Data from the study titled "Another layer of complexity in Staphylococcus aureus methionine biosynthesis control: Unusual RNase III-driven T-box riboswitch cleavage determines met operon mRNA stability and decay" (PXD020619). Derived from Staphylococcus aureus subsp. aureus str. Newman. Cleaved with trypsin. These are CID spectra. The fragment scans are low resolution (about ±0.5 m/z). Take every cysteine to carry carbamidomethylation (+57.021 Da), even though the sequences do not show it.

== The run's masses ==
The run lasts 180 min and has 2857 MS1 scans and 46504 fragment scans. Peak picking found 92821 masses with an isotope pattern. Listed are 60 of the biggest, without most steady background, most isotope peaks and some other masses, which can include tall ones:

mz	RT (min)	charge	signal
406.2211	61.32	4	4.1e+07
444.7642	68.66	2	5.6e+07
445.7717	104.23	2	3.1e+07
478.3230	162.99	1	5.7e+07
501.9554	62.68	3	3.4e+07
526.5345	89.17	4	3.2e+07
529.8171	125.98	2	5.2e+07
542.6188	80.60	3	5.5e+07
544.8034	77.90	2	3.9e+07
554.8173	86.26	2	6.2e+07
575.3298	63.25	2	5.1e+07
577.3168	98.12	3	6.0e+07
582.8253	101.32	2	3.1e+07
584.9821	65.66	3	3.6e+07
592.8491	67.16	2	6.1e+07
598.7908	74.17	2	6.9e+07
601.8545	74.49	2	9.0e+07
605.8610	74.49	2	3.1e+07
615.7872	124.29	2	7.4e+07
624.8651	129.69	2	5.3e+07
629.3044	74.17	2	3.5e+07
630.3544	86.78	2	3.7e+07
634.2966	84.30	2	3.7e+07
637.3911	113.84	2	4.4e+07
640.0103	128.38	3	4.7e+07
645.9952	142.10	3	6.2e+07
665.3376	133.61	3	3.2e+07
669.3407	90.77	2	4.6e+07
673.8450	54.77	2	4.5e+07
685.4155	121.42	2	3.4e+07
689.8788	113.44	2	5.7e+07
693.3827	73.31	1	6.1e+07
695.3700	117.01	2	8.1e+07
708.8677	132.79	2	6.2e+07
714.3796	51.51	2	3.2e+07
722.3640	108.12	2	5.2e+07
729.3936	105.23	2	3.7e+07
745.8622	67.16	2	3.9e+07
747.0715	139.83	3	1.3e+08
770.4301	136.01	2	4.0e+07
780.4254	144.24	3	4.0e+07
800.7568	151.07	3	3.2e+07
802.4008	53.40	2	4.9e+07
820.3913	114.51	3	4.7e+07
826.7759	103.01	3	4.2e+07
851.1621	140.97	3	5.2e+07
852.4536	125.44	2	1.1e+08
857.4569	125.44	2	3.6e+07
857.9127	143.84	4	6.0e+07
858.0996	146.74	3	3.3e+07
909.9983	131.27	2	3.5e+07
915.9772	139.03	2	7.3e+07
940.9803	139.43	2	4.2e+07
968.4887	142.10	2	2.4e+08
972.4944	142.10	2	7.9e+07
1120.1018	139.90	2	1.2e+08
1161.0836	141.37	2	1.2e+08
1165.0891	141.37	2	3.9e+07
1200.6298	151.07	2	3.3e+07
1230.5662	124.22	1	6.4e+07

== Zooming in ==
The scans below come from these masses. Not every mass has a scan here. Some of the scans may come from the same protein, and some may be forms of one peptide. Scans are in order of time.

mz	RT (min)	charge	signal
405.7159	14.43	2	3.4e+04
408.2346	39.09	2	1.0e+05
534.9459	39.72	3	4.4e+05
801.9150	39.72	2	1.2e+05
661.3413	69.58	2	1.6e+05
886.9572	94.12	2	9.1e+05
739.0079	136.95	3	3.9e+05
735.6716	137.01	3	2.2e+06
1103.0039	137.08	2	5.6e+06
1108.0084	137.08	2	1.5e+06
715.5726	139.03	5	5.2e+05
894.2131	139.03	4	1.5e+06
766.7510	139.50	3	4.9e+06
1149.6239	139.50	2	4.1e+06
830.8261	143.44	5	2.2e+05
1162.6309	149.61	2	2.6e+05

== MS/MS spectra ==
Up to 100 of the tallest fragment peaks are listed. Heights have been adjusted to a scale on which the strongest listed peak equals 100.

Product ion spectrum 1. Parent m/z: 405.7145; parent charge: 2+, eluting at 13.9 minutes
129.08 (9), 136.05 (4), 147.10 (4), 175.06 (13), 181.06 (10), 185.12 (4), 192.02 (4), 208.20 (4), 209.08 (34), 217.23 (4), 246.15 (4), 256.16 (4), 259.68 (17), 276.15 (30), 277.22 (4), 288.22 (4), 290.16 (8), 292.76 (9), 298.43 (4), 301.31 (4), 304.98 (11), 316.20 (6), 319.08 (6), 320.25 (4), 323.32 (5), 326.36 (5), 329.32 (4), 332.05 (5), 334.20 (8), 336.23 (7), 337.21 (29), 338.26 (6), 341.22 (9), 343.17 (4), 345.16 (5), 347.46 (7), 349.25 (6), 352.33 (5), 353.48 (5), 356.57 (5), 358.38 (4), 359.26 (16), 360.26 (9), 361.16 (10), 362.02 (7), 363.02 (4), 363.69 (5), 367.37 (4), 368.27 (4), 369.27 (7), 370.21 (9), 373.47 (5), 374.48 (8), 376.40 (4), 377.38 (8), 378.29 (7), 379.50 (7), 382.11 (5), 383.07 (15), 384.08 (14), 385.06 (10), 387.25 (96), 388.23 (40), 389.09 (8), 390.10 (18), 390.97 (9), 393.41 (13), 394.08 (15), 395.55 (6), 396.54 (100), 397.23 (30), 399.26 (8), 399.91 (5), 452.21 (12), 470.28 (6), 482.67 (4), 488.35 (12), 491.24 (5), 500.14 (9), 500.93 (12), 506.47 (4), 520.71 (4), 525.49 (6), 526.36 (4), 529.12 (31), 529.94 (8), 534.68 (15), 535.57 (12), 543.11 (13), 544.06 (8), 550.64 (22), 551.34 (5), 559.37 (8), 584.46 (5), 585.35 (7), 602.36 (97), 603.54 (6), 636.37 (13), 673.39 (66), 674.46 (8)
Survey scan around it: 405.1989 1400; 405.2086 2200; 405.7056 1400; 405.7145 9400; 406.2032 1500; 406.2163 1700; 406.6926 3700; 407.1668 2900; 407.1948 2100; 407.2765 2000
Rank 1: HANELAR
Estimated confidence: 99%
Protein: Chromosome partition protein Smc (smc, A0A0H3K892)
Marked peaks: 396.54 = prec-H2O²⁺; 602.36 = y5; 673.39 = y6; 209.08 = b2; 337.21 = y6²⁺; 359.26 = y3; 175.06 = y1; 636.37 = b6; 488.35 = y4; 452.21 = b4; 181.06 = a2; 341.22 = y3-H2O; 674.46 = y6+i; 585.35 = y5-NH3; 603.54 = y5+i; 470.28 = y4-H2O; 246.15 = y2

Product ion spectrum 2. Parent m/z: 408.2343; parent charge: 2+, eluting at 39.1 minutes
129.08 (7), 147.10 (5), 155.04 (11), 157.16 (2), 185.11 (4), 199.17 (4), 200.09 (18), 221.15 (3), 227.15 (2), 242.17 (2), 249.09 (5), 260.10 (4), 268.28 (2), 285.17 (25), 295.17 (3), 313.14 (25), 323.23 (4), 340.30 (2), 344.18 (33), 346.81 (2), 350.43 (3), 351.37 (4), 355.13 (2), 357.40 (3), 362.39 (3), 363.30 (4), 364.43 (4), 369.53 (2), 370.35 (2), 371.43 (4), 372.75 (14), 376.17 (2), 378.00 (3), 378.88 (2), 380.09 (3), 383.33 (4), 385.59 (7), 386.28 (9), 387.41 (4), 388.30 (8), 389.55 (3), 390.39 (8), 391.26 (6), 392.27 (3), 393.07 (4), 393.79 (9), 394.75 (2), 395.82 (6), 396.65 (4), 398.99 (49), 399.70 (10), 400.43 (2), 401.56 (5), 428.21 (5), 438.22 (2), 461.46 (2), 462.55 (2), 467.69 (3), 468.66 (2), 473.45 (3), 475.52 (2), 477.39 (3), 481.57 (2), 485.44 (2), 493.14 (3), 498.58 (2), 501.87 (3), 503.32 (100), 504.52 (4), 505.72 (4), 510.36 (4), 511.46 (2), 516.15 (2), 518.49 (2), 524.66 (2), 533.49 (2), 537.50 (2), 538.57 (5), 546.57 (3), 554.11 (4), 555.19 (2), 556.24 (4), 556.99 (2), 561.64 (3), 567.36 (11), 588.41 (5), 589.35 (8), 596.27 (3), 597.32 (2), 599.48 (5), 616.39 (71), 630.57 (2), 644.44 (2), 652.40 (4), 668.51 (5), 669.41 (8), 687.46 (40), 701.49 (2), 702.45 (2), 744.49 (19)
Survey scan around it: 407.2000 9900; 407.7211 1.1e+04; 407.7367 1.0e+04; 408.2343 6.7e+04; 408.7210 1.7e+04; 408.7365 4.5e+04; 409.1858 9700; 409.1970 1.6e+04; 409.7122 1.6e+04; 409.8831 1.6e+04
Rank 1: AGAIDQLK
Estimated confidence: 99%
Protein: Signal recognition particle receptor FtsY (ftsY, A0A0H3KG31)
Marked peaks: 503.32 = y4; 616.39 = y5; 398.99 = prec-H2O²⁺; 687.46 = y6; 344.18 = y6²⁺; 285.17 = a4; 313.14 = b4; 744.49 = y7; 200.09 = b3; 372.75 = y7²⁺; 669.41 = b7; 388.30 = y3; 428.21 = b5; 147.10 = y1; 504.52 = y4+i; 556.24 = b6; 652.40 = b7-NH3; 295.17 = b4-H2O; 242.17 = y2-H2O

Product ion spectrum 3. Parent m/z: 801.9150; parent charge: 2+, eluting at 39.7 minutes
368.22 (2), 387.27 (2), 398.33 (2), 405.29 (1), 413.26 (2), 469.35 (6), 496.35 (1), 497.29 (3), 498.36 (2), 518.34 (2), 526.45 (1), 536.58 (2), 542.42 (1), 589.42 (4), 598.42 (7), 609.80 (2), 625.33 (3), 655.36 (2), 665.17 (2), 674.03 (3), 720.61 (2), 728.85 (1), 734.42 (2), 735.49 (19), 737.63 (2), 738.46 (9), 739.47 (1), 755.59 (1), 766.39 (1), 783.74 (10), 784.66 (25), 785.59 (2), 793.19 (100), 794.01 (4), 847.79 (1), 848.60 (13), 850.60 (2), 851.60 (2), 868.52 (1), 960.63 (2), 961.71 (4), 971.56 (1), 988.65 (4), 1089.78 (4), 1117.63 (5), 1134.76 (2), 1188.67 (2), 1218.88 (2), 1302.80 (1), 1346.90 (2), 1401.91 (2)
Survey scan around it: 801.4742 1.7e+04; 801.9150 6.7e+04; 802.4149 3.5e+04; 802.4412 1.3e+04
Rank 1: QQQEQIIHEANVR[+10.0083]
Estimated confidence: 99%
Protein: ATP synthase subunit b (atpF, A6QIV1)
Marked peaks: 793.19 = prec-H2O²⁺; 735.49 = y6; 848.60 = y7; 738.46 = b6-NH3; 598.42 = y5; 469.35 = y4; 1117.63 = b9-NH3; 961.71 = y8; 988.65 = b8-NH3; 1089.78 = y9; 625.33 = b5-NH3; 497.29 = b4-NH3; 674.03 = y11²⁺; 1401.91 = b12-NH3; 665.17 = y11-H2O²⁺; 1346.90 = y11; 398.33 = y3; 868.52 = b7; 739.47 = b6-NH3+i

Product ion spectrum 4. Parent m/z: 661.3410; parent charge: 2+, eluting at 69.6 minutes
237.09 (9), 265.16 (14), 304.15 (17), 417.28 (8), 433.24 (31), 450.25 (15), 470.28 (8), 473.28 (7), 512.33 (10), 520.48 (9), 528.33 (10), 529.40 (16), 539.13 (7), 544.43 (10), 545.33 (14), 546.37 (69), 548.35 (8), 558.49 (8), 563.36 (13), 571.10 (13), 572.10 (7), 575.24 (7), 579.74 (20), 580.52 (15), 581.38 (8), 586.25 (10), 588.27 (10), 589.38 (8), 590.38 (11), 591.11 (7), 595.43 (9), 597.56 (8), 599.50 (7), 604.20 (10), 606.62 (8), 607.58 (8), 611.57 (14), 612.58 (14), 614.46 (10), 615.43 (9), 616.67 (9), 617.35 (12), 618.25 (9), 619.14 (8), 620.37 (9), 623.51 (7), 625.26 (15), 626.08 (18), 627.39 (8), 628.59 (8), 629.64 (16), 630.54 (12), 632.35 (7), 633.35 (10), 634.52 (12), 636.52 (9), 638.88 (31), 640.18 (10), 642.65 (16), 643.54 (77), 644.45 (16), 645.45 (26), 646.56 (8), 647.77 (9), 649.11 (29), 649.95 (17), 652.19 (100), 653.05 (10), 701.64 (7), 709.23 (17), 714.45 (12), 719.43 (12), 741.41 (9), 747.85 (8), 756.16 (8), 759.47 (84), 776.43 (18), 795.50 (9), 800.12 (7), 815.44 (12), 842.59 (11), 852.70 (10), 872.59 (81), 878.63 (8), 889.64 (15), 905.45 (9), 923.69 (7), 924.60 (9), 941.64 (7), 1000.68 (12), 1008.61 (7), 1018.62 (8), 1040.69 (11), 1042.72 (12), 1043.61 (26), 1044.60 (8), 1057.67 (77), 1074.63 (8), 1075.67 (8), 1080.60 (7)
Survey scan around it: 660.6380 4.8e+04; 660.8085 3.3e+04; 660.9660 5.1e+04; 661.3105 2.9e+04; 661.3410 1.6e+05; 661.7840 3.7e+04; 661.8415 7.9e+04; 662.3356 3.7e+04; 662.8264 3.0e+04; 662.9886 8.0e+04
Rank 1: YTGQLNVLEER
Estimated confidence: 99%
Protein: Chromosome partition protein Smc (smc, A0A0H3K892)
Marked peaks: 652.19 = prec-H2O²⁺; 759.47 = y6; 872.59 = y7; 1057.67 = y9; 546.37 = y4; 433.24 = y3; 645.45 = y5; 776.43 = b7; 304.15 = b3-H2O or y2; 529.40 = y9²⁺ or y4-NH3; 889.64 = b8; 450.25 = b4; 545.33 = b5-H2O; 265.16 = b2; 563.36 = b5; 1000.68 = y8; 528.33 = y4-H2O; 741.41 = y6-H2O; 646.56 = y5+i; 1018.62 = b9; 627.39 = y5-H2O

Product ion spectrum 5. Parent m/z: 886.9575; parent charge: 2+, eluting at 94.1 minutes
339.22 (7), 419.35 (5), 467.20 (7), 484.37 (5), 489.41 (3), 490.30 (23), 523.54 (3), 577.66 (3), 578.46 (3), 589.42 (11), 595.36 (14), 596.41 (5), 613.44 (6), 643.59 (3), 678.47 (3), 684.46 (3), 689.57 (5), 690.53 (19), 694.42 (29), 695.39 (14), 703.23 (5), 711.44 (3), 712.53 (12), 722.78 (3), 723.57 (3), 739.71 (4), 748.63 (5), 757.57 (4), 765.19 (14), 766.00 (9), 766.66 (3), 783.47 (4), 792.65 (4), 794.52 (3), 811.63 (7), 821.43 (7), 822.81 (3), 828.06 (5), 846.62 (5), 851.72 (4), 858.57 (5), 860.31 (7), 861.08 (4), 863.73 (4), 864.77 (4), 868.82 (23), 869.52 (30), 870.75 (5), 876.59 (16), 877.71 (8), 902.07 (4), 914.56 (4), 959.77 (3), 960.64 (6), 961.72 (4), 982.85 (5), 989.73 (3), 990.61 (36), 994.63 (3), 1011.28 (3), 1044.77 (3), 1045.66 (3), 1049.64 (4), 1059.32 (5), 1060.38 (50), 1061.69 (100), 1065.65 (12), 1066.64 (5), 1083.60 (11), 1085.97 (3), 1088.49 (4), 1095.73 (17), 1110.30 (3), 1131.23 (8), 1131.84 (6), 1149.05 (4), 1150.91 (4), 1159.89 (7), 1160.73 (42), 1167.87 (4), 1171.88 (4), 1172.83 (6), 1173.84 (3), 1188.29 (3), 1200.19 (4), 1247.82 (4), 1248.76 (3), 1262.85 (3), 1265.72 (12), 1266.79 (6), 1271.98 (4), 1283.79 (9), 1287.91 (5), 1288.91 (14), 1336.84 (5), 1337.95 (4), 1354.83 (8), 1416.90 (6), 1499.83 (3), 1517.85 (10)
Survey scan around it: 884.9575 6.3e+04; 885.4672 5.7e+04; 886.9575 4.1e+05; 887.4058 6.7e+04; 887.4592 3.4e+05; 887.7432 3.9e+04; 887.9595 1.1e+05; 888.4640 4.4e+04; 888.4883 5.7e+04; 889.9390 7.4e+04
Rank 1: ELNQQVANWTVAYTK[+8.0142]
Estimated confidence: 99%
Protein: Ferritin/DPS domain-containing protein (NWMN_2043, A0A0H3KI14)
Marked peaks: 1061.69 = y9; 1160.73 = y10; 990.61 = y8; 869.52 = a8; 694.42 = b6-H2O; 490.30 = y4; 690.53 = y6; 876.59 = y7; 595.36 = b5-H2O; 1288.91 = y11; 1065.65 = b9-H2O; 1265.72 = b11-H2O; 712.53 = b6; 1083.60 = b9; 589.42 = y5; 1517.85 = b13; 1283.79 = b11; 877.71 = y7+i; 1354.83 = b12; 339.22 = b3-H2O; 1416.90 = y12; 613.44 = b5; 1336.84 = b12-H2O; 858.57 = y7-H2O; 419.35 = y3; 1337.95 = b12-H2O+i; 783.47 = b7; 1499.83 = b13-H2O; 684.46 = a6

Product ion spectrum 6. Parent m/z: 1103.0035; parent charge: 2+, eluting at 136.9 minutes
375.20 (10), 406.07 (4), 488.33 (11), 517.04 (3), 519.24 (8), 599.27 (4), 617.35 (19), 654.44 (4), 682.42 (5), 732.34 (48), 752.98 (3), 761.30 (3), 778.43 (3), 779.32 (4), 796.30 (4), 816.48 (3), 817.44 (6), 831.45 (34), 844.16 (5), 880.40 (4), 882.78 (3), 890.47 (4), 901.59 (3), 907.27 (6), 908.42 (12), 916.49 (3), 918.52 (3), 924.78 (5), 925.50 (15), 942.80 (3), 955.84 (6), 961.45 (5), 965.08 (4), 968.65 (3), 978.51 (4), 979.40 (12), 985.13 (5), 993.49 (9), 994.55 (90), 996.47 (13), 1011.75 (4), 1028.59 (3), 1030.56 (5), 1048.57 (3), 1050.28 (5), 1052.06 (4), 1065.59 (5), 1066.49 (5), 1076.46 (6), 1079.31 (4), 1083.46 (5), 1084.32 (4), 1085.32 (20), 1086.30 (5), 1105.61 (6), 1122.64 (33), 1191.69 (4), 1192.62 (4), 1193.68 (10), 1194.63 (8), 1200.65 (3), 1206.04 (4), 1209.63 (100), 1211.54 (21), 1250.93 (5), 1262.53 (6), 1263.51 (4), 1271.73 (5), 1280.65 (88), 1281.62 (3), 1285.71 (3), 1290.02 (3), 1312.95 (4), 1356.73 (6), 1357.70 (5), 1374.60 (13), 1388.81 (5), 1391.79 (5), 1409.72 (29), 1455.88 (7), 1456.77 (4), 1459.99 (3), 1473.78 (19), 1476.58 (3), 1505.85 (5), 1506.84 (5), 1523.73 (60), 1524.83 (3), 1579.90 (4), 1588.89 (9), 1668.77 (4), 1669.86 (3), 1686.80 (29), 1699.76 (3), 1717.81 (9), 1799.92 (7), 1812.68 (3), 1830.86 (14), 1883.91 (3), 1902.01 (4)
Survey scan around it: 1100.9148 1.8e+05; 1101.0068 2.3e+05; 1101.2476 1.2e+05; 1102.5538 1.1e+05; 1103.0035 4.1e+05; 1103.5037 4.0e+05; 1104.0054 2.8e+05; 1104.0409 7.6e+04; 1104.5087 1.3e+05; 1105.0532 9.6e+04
Rank 1: FEELYNEASQYVDELAER
Estimated confidence: 99%
Protein: Ferritin/DPS domain-containing protein (NWMN_2043, A0A0H3KI14)
Marked peaks: 1209.63 = y10; 994.55 = y8; 1280.65 = y11; 1523.73 = y13; 732.34 = y6; 831.45 = y7; 1122.64 = y9; 1686.80 = y14; 1409.72 = y12; 1211.54 = b10; 1473.78 = b12; 617.35 = y5; 925.50 = b7; 1830.86 = b15; 996.47 = b8; 1374.60 = b11; 979.40 = b8-NH3; 908.42 = b7-NH3; 488.33 = y4; 1193.68 = b10-H2O; 375.20 = y3; 1717.81 = b14; 1588.89 = b13; 1194.63 = b10-H2O+i; 519.24 = b4; 1799.92 = y15; 1105.61 = y9-NH3; 1083.46 = b9; 682.42 = b5; 1065.59 = b9-H2O; 1902.01 = b16; 779.32 = b6-NH3; 406.07 = b3; 599.27 = y5-H2O; 978.51 = b8-H2O; 965.08 = y16²⁺; 1191.69 = y10-H2O; 796.30 = b6; 654.44 = a5; 1668.77 = y14-H2O; 1084.32 = b9+i; 1699.76 = b14-H2O; 1281.62 = y11+i; 1524.83 = y13+i; 778.43 = b6-H2O; 1883.91 = b16-H2O

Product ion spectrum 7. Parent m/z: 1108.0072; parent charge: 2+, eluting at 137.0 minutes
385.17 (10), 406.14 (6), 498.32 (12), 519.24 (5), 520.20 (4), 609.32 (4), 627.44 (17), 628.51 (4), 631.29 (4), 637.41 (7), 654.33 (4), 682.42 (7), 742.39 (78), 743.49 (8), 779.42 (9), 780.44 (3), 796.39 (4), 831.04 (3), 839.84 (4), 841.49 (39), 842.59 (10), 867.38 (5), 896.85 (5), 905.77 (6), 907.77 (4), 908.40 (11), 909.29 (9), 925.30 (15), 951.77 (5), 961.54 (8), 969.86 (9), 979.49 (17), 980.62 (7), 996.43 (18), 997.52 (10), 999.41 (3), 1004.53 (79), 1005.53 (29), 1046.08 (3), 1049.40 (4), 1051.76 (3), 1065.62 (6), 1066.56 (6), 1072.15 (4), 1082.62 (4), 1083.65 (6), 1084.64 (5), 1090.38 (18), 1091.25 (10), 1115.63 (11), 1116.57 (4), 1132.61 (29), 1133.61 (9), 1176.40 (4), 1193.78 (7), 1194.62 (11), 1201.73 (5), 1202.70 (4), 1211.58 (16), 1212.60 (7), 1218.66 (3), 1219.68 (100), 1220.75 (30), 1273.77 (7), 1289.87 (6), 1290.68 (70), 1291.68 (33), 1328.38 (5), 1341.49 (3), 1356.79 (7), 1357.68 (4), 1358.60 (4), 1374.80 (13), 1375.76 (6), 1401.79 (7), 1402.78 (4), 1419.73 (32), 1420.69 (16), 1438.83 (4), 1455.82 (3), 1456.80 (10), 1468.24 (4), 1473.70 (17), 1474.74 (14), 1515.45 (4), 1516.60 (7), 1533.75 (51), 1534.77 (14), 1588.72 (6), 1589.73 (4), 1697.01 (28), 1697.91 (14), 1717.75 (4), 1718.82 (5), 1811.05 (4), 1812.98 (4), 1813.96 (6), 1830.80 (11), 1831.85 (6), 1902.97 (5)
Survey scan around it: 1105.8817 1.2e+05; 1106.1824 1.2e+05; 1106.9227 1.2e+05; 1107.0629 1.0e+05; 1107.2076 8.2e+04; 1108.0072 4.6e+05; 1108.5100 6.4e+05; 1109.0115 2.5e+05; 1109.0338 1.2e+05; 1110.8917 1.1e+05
Compared with scan 6, this peptide measures about 10.01 Da heavier. Shared peaks include that scan's b7, b8, b9, b10, b12, b13, b14 and b15. Shifted by that mass: scan 6's y3 to 385.17, y4 to 498.32, y5 to 627.44, y6 to 742.39, y7 to 841.49.
Rank 1: FEELYNEASQYVDELAER[+10.0083]
Estimated confidence: 99%
Protein: Ferritin/DPS domain-containing protein (NWMN_2043, A0A0H3KI14)
Marked peaks: 1219.68 = y10; 1004.53 = y8; 742.39 = y6; 1290.68 = y11; 1533.75 = y13; 841.49 = y7; 1291.68 = y11+i; 1419.73 = y12; 1220.75 = y10+i; 1132.61 = y9; 1005.53 = y8+i; 1697.01 = y14; 996.43 = b8; 979.49 = b8-NH3; 627.44 = y5; 1473.70 = b12; 1211.58 = b10; 1420.69 = y12+i; 925.30 = b7; 1534.77 = y13+i; 1474.74 = b12+i; 1697.91 = y14+i; 498.32 = y4; 1830.80 = b15; 908.40 = b7-NH3; 1115.63 = y9-NH3; 1194.62 = b10-NH3; 842.59 = y7+i; 385.17 = y3; 997.52 = b8+i; 779.42 = b6-NH3; 969.86 = y16²⁺; 1133.61 = y9+i; 743.49 = y6+i; 1401.79 = y12-H2O; 980.62 = b8-NH3+i; 1212.60 = b10+i; 682.42 = b5; 406.14 = b3; 1831.85 = b15+i; 1066.56 = b9-NH3; 1065.62 = b9-H2O; 1083.65 = b9; 1813.96 = b15-NH3; 1588.72 = b13; 519.24 = b4; 1084.64 = b9+i; 1718.82 = b14+i; 1589.73 = b13+i; 1812.98 = b15-H2O; 654.33 = a5; 628.51 = y5+i; 1116.57 = y9-NH3+i; 609.32 = y5-H2O; 1717.75 = b14; 796.39 = b6; 780.44 = b6-NH3+i; 1455.82 = b12-H2O

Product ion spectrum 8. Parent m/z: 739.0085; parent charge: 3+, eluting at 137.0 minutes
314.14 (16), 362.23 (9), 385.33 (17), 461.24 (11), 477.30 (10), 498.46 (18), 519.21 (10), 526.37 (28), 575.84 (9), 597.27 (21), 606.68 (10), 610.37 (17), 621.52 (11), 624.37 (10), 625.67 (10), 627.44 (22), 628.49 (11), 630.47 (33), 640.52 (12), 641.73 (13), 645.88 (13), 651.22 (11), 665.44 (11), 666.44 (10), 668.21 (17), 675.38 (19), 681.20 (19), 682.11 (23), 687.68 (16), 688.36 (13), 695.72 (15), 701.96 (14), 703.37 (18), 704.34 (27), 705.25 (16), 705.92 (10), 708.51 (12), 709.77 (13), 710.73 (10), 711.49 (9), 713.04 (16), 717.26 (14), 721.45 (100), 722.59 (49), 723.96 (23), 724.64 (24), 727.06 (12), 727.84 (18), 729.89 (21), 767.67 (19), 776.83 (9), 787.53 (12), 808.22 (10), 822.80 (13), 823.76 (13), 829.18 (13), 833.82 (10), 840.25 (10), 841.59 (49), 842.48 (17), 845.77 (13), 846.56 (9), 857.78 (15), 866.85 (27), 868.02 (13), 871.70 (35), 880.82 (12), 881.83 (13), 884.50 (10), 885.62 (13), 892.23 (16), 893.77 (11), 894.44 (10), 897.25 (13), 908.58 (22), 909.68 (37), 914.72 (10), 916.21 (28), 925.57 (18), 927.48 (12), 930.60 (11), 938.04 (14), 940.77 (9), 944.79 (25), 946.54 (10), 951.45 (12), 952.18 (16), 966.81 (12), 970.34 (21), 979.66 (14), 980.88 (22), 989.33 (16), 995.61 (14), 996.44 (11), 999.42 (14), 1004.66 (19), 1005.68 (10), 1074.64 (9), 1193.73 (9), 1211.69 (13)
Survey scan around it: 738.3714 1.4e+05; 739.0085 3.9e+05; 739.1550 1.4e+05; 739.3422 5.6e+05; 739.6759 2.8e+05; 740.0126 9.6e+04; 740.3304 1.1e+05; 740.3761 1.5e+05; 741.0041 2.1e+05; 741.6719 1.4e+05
The same neutral mass as scan 7, in a different charge state and at about the same time. Recurring here: scan 7's b7, b10, y3, y4, y5, y7, y8 and y16²⁺.
Rank 1: FEELYNEASQYVDELAER[+10.0083]
Estimated confidence: 99%
Protein: Ferritin/DPS domain-containing protein (NWMN_2043, A0A0H3KI14)
Marked peaks: 841.59 = y7; 916.21 = b15²⁺; 627.44 = y5; 970.34 = y16²⁺; 1004.66 = y8; 767.67 = y13²⁺; 925.57 = b7; 498.46 = y4; 385.33 = y3; 610.37 = y10²⁺ or y5-NH3; 842.48 = y7+i; 314.14 = y2; 645.88 = y11²⁺; 1211.69 = b10; 628.49 = y5+i; 1005.68 = y8+i; 519.21 = b4

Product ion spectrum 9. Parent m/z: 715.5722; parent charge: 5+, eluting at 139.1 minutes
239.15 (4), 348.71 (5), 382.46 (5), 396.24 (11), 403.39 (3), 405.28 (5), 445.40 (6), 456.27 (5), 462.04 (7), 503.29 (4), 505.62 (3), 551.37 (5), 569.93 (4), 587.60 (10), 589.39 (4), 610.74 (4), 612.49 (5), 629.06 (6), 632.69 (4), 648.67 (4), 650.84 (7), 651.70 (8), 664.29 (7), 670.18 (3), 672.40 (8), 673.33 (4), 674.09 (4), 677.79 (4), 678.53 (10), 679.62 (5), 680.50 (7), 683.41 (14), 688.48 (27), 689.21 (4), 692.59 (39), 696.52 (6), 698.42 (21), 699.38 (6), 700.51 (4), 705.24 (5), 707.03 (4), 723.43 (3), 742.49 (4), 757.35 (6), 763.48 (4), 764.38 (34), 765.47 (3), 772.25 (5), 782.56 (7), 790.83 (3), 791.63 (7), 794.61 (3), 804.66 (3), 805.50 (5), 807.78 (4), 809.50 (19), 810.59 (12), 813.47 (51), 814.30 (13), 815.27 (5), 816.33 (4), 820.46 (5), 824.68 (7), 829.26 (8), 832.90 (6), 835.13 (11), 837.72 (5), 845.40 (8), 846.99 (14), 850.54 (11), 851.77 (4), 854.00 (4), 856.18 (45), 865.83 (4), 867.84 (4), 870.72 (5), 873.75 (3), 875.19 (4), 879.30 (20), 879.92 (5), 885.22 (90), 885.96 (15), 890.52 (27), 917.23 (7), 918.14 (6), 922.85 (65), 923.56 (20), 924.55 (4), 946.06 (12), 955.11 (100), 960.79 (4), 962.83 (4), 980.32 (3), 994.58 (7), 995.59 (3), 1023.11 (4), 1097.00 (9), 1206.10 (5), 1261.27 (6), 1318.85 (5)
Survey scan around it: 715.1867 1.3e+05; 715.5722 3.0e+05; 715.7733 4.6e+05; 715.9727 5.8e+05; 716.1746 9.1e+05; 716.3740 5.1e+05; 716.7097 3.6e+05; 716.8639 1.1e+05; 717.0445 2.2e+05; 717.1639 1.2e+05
Rank 1: HSQIETIISQFNLIDNRPESLLDAIHNNDVK
Estimated confidence: 95%
Protein: Aldo/keto reductase family protein (NWMN_1408, A0A0H3K8Q3)
Marked peaks: 885.22 = y23³⁺; 922.85 = y24³⁺; 856.18 = y22³⁺; 764.38 = y20³⁺; 688.48 = y18³⁺; 809.50 = b7; 810.59 = b7+i; 589.39 = y5

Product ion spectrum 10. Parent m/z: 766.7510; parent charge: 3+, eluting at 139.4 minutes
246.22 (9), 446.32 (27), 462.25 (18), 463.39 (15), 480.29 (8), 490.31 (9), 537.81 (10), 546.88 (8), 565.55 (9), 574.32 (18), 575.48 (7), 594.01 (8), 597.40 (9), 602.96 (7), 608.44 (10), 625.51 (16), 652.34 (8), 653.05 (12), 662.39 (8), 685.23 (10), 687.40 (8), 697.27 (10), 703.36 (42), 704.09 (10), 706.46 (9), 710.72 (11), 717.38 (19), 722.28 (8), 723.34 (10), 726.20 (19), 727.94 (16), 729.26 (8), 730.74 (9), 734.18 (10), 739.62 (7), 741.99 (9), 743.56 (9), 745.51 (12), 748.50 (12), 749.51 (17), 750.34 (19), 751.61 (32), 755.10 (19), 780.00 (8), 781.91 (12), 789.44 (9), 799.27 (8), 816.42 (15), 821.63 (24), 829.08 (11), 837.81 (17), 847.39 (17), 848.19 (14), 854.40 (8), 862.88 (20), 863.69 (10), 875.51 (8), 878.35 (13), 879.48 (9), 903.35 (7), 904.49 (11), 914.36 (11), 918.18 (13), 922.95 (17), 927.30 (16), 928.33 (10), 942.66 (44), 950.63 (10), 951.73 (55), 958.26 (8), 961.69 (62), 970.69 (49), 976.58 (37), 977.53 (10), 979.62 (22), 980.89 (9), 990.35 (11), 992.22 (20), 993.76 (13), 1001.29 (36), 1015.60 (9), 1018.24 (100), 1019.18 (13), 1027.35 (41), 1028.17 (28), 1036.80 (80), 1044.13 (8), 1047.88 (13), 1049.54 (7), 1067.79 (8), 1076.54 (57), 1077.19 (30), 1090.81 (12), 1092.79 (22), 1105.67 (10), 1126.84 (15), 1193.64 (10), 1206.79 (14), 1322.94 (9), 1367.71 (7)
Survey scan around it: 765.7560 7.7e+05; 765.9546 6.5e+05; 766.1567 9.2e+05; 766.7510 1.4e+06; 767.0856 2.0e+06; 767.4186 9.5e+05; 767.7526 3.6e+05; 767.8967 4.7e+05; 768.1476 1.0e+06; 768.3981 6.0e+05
Rank 1: ILAVGGNPVGTLTECLEQSIVK
Estimated confidence: 99%
Protein: Ferritin/DPS domain-containing protein (NWMN_2043, A0A0H3KI14)
Marked peaks: 1018.24 = b20-H2O²⁺; 1036.80 = y20²⁺; 961.69 = b19-H2O²⁺ or b11-H2O; 1076.54 = b21²⁺; 951.73 = y18²⁺; 970.69 = b19²⁺; 942.66 = y18-H2O²⁺; 703.36 = y6; 1027.35 = b20²⁺; 976.58 = y8; 1001.29 = y19²⁺; 446.32 = y4; 821.63 = b9; 979.62 = b11; 1092.79 = b12; 574.32 = y5; 922.95 = y17²⁺; 837.81 = y15²⁺; 625.51 = b7; 927.30 = b18²⁺; 816.42 = y7; 1206.79 = y10; 918.18 = b18-H2O²⁺; 1193.64 = b13; 608.44 = b7-NH3; 977.53 = y8+i; 1105.67 = y9; 1322.94 = b14; 597.40 = b13²⁺ or a7; 741.99 = b15²⁺; 246.22 = y2; 490.31 = b11²⁺; 780.00 = y14-H2O²⁺; 722.28 = b8; 546.88 = b12²⁺; 1067.79 = b21-H2O²⁺; 575.48 = y5+i; 739.62 = y13²⁺

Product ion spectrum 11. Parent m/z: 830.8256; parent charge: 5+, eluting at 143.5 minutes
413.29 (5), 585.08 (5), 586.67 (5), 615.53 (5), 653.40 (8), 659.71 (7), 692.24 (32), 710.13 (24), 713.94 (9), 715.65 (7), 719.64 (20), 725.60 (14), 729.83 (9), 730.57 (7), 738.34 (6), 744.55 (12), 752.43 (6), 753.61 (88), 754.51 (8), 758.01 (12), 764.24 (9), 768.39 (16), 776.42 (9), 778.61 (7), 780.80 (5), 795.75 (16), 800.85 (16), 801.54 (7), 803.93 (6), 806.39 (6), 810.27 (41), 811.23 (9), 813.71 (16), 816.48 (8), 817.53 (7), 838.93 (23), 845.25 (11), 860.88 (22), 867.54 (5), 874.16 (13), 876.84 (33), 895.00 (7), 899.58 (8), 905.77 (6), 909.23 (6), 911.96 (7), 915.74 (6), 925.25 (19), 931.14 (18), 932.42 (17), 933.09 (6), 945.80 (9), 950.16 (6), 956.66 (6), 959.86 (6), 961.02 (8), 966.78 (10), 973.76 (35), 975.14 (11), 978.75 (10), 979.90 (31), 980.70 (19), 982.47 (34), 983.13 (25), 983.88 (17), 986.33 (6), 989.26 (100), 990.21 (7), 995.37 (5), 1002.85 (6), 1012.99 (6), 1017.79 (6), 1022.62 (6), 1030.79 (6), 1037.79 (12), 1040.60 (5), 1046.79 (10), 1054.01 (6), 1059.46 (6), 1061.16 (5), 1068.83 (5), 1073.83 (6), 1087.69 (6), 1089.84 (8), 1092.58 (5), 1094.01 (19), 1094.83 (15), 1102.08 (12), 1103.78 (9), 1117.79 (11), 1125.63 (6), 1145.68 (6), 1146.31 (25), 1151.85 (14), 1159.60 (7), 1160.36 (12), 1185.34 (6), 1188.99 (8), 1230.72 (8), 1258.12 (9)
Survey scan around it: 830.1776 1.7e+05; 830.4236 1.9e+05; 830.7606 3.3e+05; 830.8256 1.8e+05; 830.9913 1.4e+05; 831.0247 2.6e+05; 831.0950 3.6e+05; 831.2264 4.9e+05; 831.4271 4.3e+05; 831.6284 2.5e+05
Rank 1: LGIDHIDLYQLHGGTIDDPLDETISAFDELKQEGIIR
Estimated confidence: 99%
Protein: Aldo/keto reductase family protein (NWMN_1408, A0A0H3K8Q3)
Marked peaks: 989.26 = b18²⁺; 753.61 = y13²⁺; 810.27 = y14²⁺; 982.47 = y17²⁺; 692.24 = b19³⁺; 979.90 = b18-H2O²⁺; 710.13 = b12²⁺ or y12²⁺; 925.25 = y16²⁺; 1094.01 = b20²⁺; 725.60 = y19³⁺; 1151.85 = b21²⁺; 874.16 = b16²⁺; 1037.79 = b19²⁺ or y28³⁺; 1087.69 = y19²⁺; 956.66 = y8; 1040.60 = b9

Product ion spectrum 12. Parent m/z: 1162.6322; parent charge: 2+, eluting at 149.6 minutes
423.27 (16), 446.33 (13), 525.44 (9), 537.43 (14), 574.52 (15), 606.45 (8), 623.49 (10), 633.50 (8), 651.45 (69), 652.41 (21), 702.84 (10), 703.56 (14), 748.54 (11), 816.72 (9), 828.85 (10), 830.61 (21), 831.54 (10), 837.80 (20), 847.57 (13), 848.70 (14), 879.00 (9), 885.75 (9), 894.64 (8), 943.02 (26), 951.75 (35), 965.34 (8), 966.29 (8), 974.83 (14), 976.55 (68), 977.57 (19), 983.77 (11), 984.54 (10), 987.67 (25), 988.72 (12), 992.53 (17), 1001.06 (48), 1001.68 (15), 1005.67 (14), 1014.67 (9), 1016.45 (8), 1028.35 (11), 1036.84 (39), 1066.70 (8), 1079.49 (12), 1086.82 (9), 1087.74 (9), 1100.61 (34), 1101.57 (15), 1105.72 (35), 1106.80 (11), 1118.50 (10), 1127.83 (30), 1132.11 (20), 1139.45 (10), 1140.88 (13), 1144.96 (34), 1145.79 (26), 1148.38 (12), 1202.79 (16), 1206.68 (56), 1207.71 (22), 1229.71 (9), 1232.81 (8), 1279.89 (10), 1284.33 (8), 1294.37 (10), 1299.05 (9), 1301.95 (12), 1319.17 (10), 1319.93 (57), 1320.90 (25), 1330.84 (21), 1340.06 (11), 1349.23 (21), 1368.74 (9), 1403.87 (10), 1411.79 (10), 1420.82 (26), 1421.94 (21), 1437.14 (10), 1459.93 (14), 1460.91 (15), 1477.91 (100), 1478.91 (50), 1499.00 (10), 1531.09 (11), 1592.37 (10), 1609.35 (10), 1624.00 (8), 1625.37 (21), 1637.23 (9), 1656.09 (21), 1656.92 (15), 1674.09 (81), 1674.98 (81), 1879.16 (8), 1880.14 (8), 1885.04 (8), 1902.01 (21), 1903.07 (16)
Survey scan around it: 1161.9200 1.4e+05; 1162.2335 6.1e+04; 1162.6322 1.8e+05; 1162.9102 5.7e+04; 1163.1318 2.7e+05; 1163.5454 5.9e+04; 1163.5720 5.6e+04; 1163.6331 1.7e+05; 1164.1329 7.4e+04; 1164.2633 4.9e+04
Compared with scan 10, this peptide measures about 26.02 Da heavier. The peaks in common include scan 10's y7, y8, y9, y10, y15²⁺, y18²⁺, y19²⁺ and y20²⁺. Shifted by that mass: that scan's b7 to 651.45, b8 to 748.54, b9 to 847.57, b11 to 1005.67.
Rank 1: [+26.0157]-ILAVGGNPVGTLTECLEQSIVK
Estimated confidence: 80%
Protein: Ferritin/DPS domain-containing protein (NWMN_2043, A0A0H3KI14), if the peptide is right
Marked peaks: 1477.91 = y13; 1674.98 = y15+i; 1674.09 = y15; 651.45 = b7; 976.55 = y8; 1319.93 = y11; 1206.68 = y10; 1478.91 = y13+i; 1001.06 = y19²⁺; 1036.84 = y20²⁺; 951.75 = y18²⁺; 1105.72 = y9; 1420.82 = y12; 1320.90 = y11+i; 987.67 = b11-H2O; 1207.71 = y10+i; 1421.94 = y12+i; 830.61 = b9-NH3; 1902.01 = y18; 1330.84 = b14-H2O; 652.41 = b7+i; 837.80 = y15²⁺; 977.57 = y8+i; 423.27 = b4; 1202.79 = b13-NH3; 1903.07 = y18+i; 574.52 = y5; 703.56 = y6; 537.43 = b6; 1005.67 = b11; 446.33 = y4; 847.57 = b9; 748.54 = b8; 1106.80 = y9+i; 831.54 = b9-NH3+i; 1403.87 = y12-NH3; 623.49 = a7; 1087.74 = y9-H2O; 816.72 = y7; 1880.14 = b18+i; 633.50 = b7-H2O; 894.64 = y16²⁺; 1879.16 = b18; 1885.04 = y18-NH3

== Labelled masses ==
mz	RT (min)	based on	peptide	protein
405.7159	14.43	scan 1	HANELAR	smc
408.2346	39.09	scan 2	AGAIDQLK	ftsY
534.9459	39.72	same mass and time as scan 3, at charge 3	QQQEQIIHEANVR[+10.0083]	atpF
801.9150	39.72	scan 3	QQQEQIIHEANVR[+10.0083]	atpF
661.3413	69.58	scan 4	YTGQLNVLEER	smc
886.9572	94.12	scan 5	ELNQQVANWTVAYTK[+8.0142]	Ferritin/DPS domain-containing protein (A0A0H3KI14)
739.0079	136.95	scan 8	FEELYNEASQYVDELAER[+10.0083]	Ferritin/DPS domain-containing protein (A0A0H3KI14)
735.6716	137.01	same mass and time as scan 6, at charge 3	FEELYNEASQYVDELAER	Ferritin/DPS domain-containing protein (A0A0H3KI14)
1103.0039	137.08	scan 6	FEELYNEASQYVDELAER	Ferritin/DPS domain-containing protein (A0A0H3KI14)
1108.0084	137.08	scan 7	FEELYNEASQYVDELAER[+10.0083]	Ferritin/DPS domain-containing protein (A0A0H3KI14)
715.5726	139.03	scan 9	HSQIETIISQFNLIDNRPESLLDAIHNNDVK	Aldo/keto reductase family protein (A0A0H3K8Q3)
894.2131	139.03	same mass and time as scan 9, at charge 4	HSQIETIISQFNLIDNRPESLLDAIHNNDVK	Aldo/keto reductase family protein (A0A0H3K8Q3)
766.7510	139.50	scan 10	ILAVGGNPVGTLTECLEQSIVK	Ferritin/DPS domain-containing protein (A0A0H3KI14)
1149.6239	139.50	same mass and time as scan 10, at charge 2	ILAVGGNPVGTLTECLEQSIVK	Ferritin/DPS domain-containing protein (A0A0H3KI14)
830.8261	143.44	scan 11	LGIDHIDLYQLHGGTIDDPLDETISAFDELKQEGIIR	Aldo/keto reductase family protein (A0A0H3K8Q3)
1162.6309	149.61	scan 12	[+26.0157]-ILAVGGNPVGTLTECLEQSIVK (uncertain)	Ferritin/DPS domain-containing protein (A0A0H3KI14), if the peptide is right

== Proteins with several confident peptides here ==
- Scans 1 and 4: 2 peptides of Chromosome partition protein Smc (smc, A0A0H3K892). These scans cover residues 301-311 and 634-640 of its 1188 residues.
- Scans 5, 6, 7, 8 and 10: 3 peptides of Ferritin/DPS domain-containing protein (NWMN_2043, A0A0H3KI14). These scans cover residues 10-24 and 44-83 of its 147 residues. Scan 12 may belong here too.
- Scans 9 and 11: 2 peptides of Aldo/keto reductase family protein (NWMN_1408, A0A0H3K8Q3). These scans cover residues 108-144 and 162-192 of its 302 residues.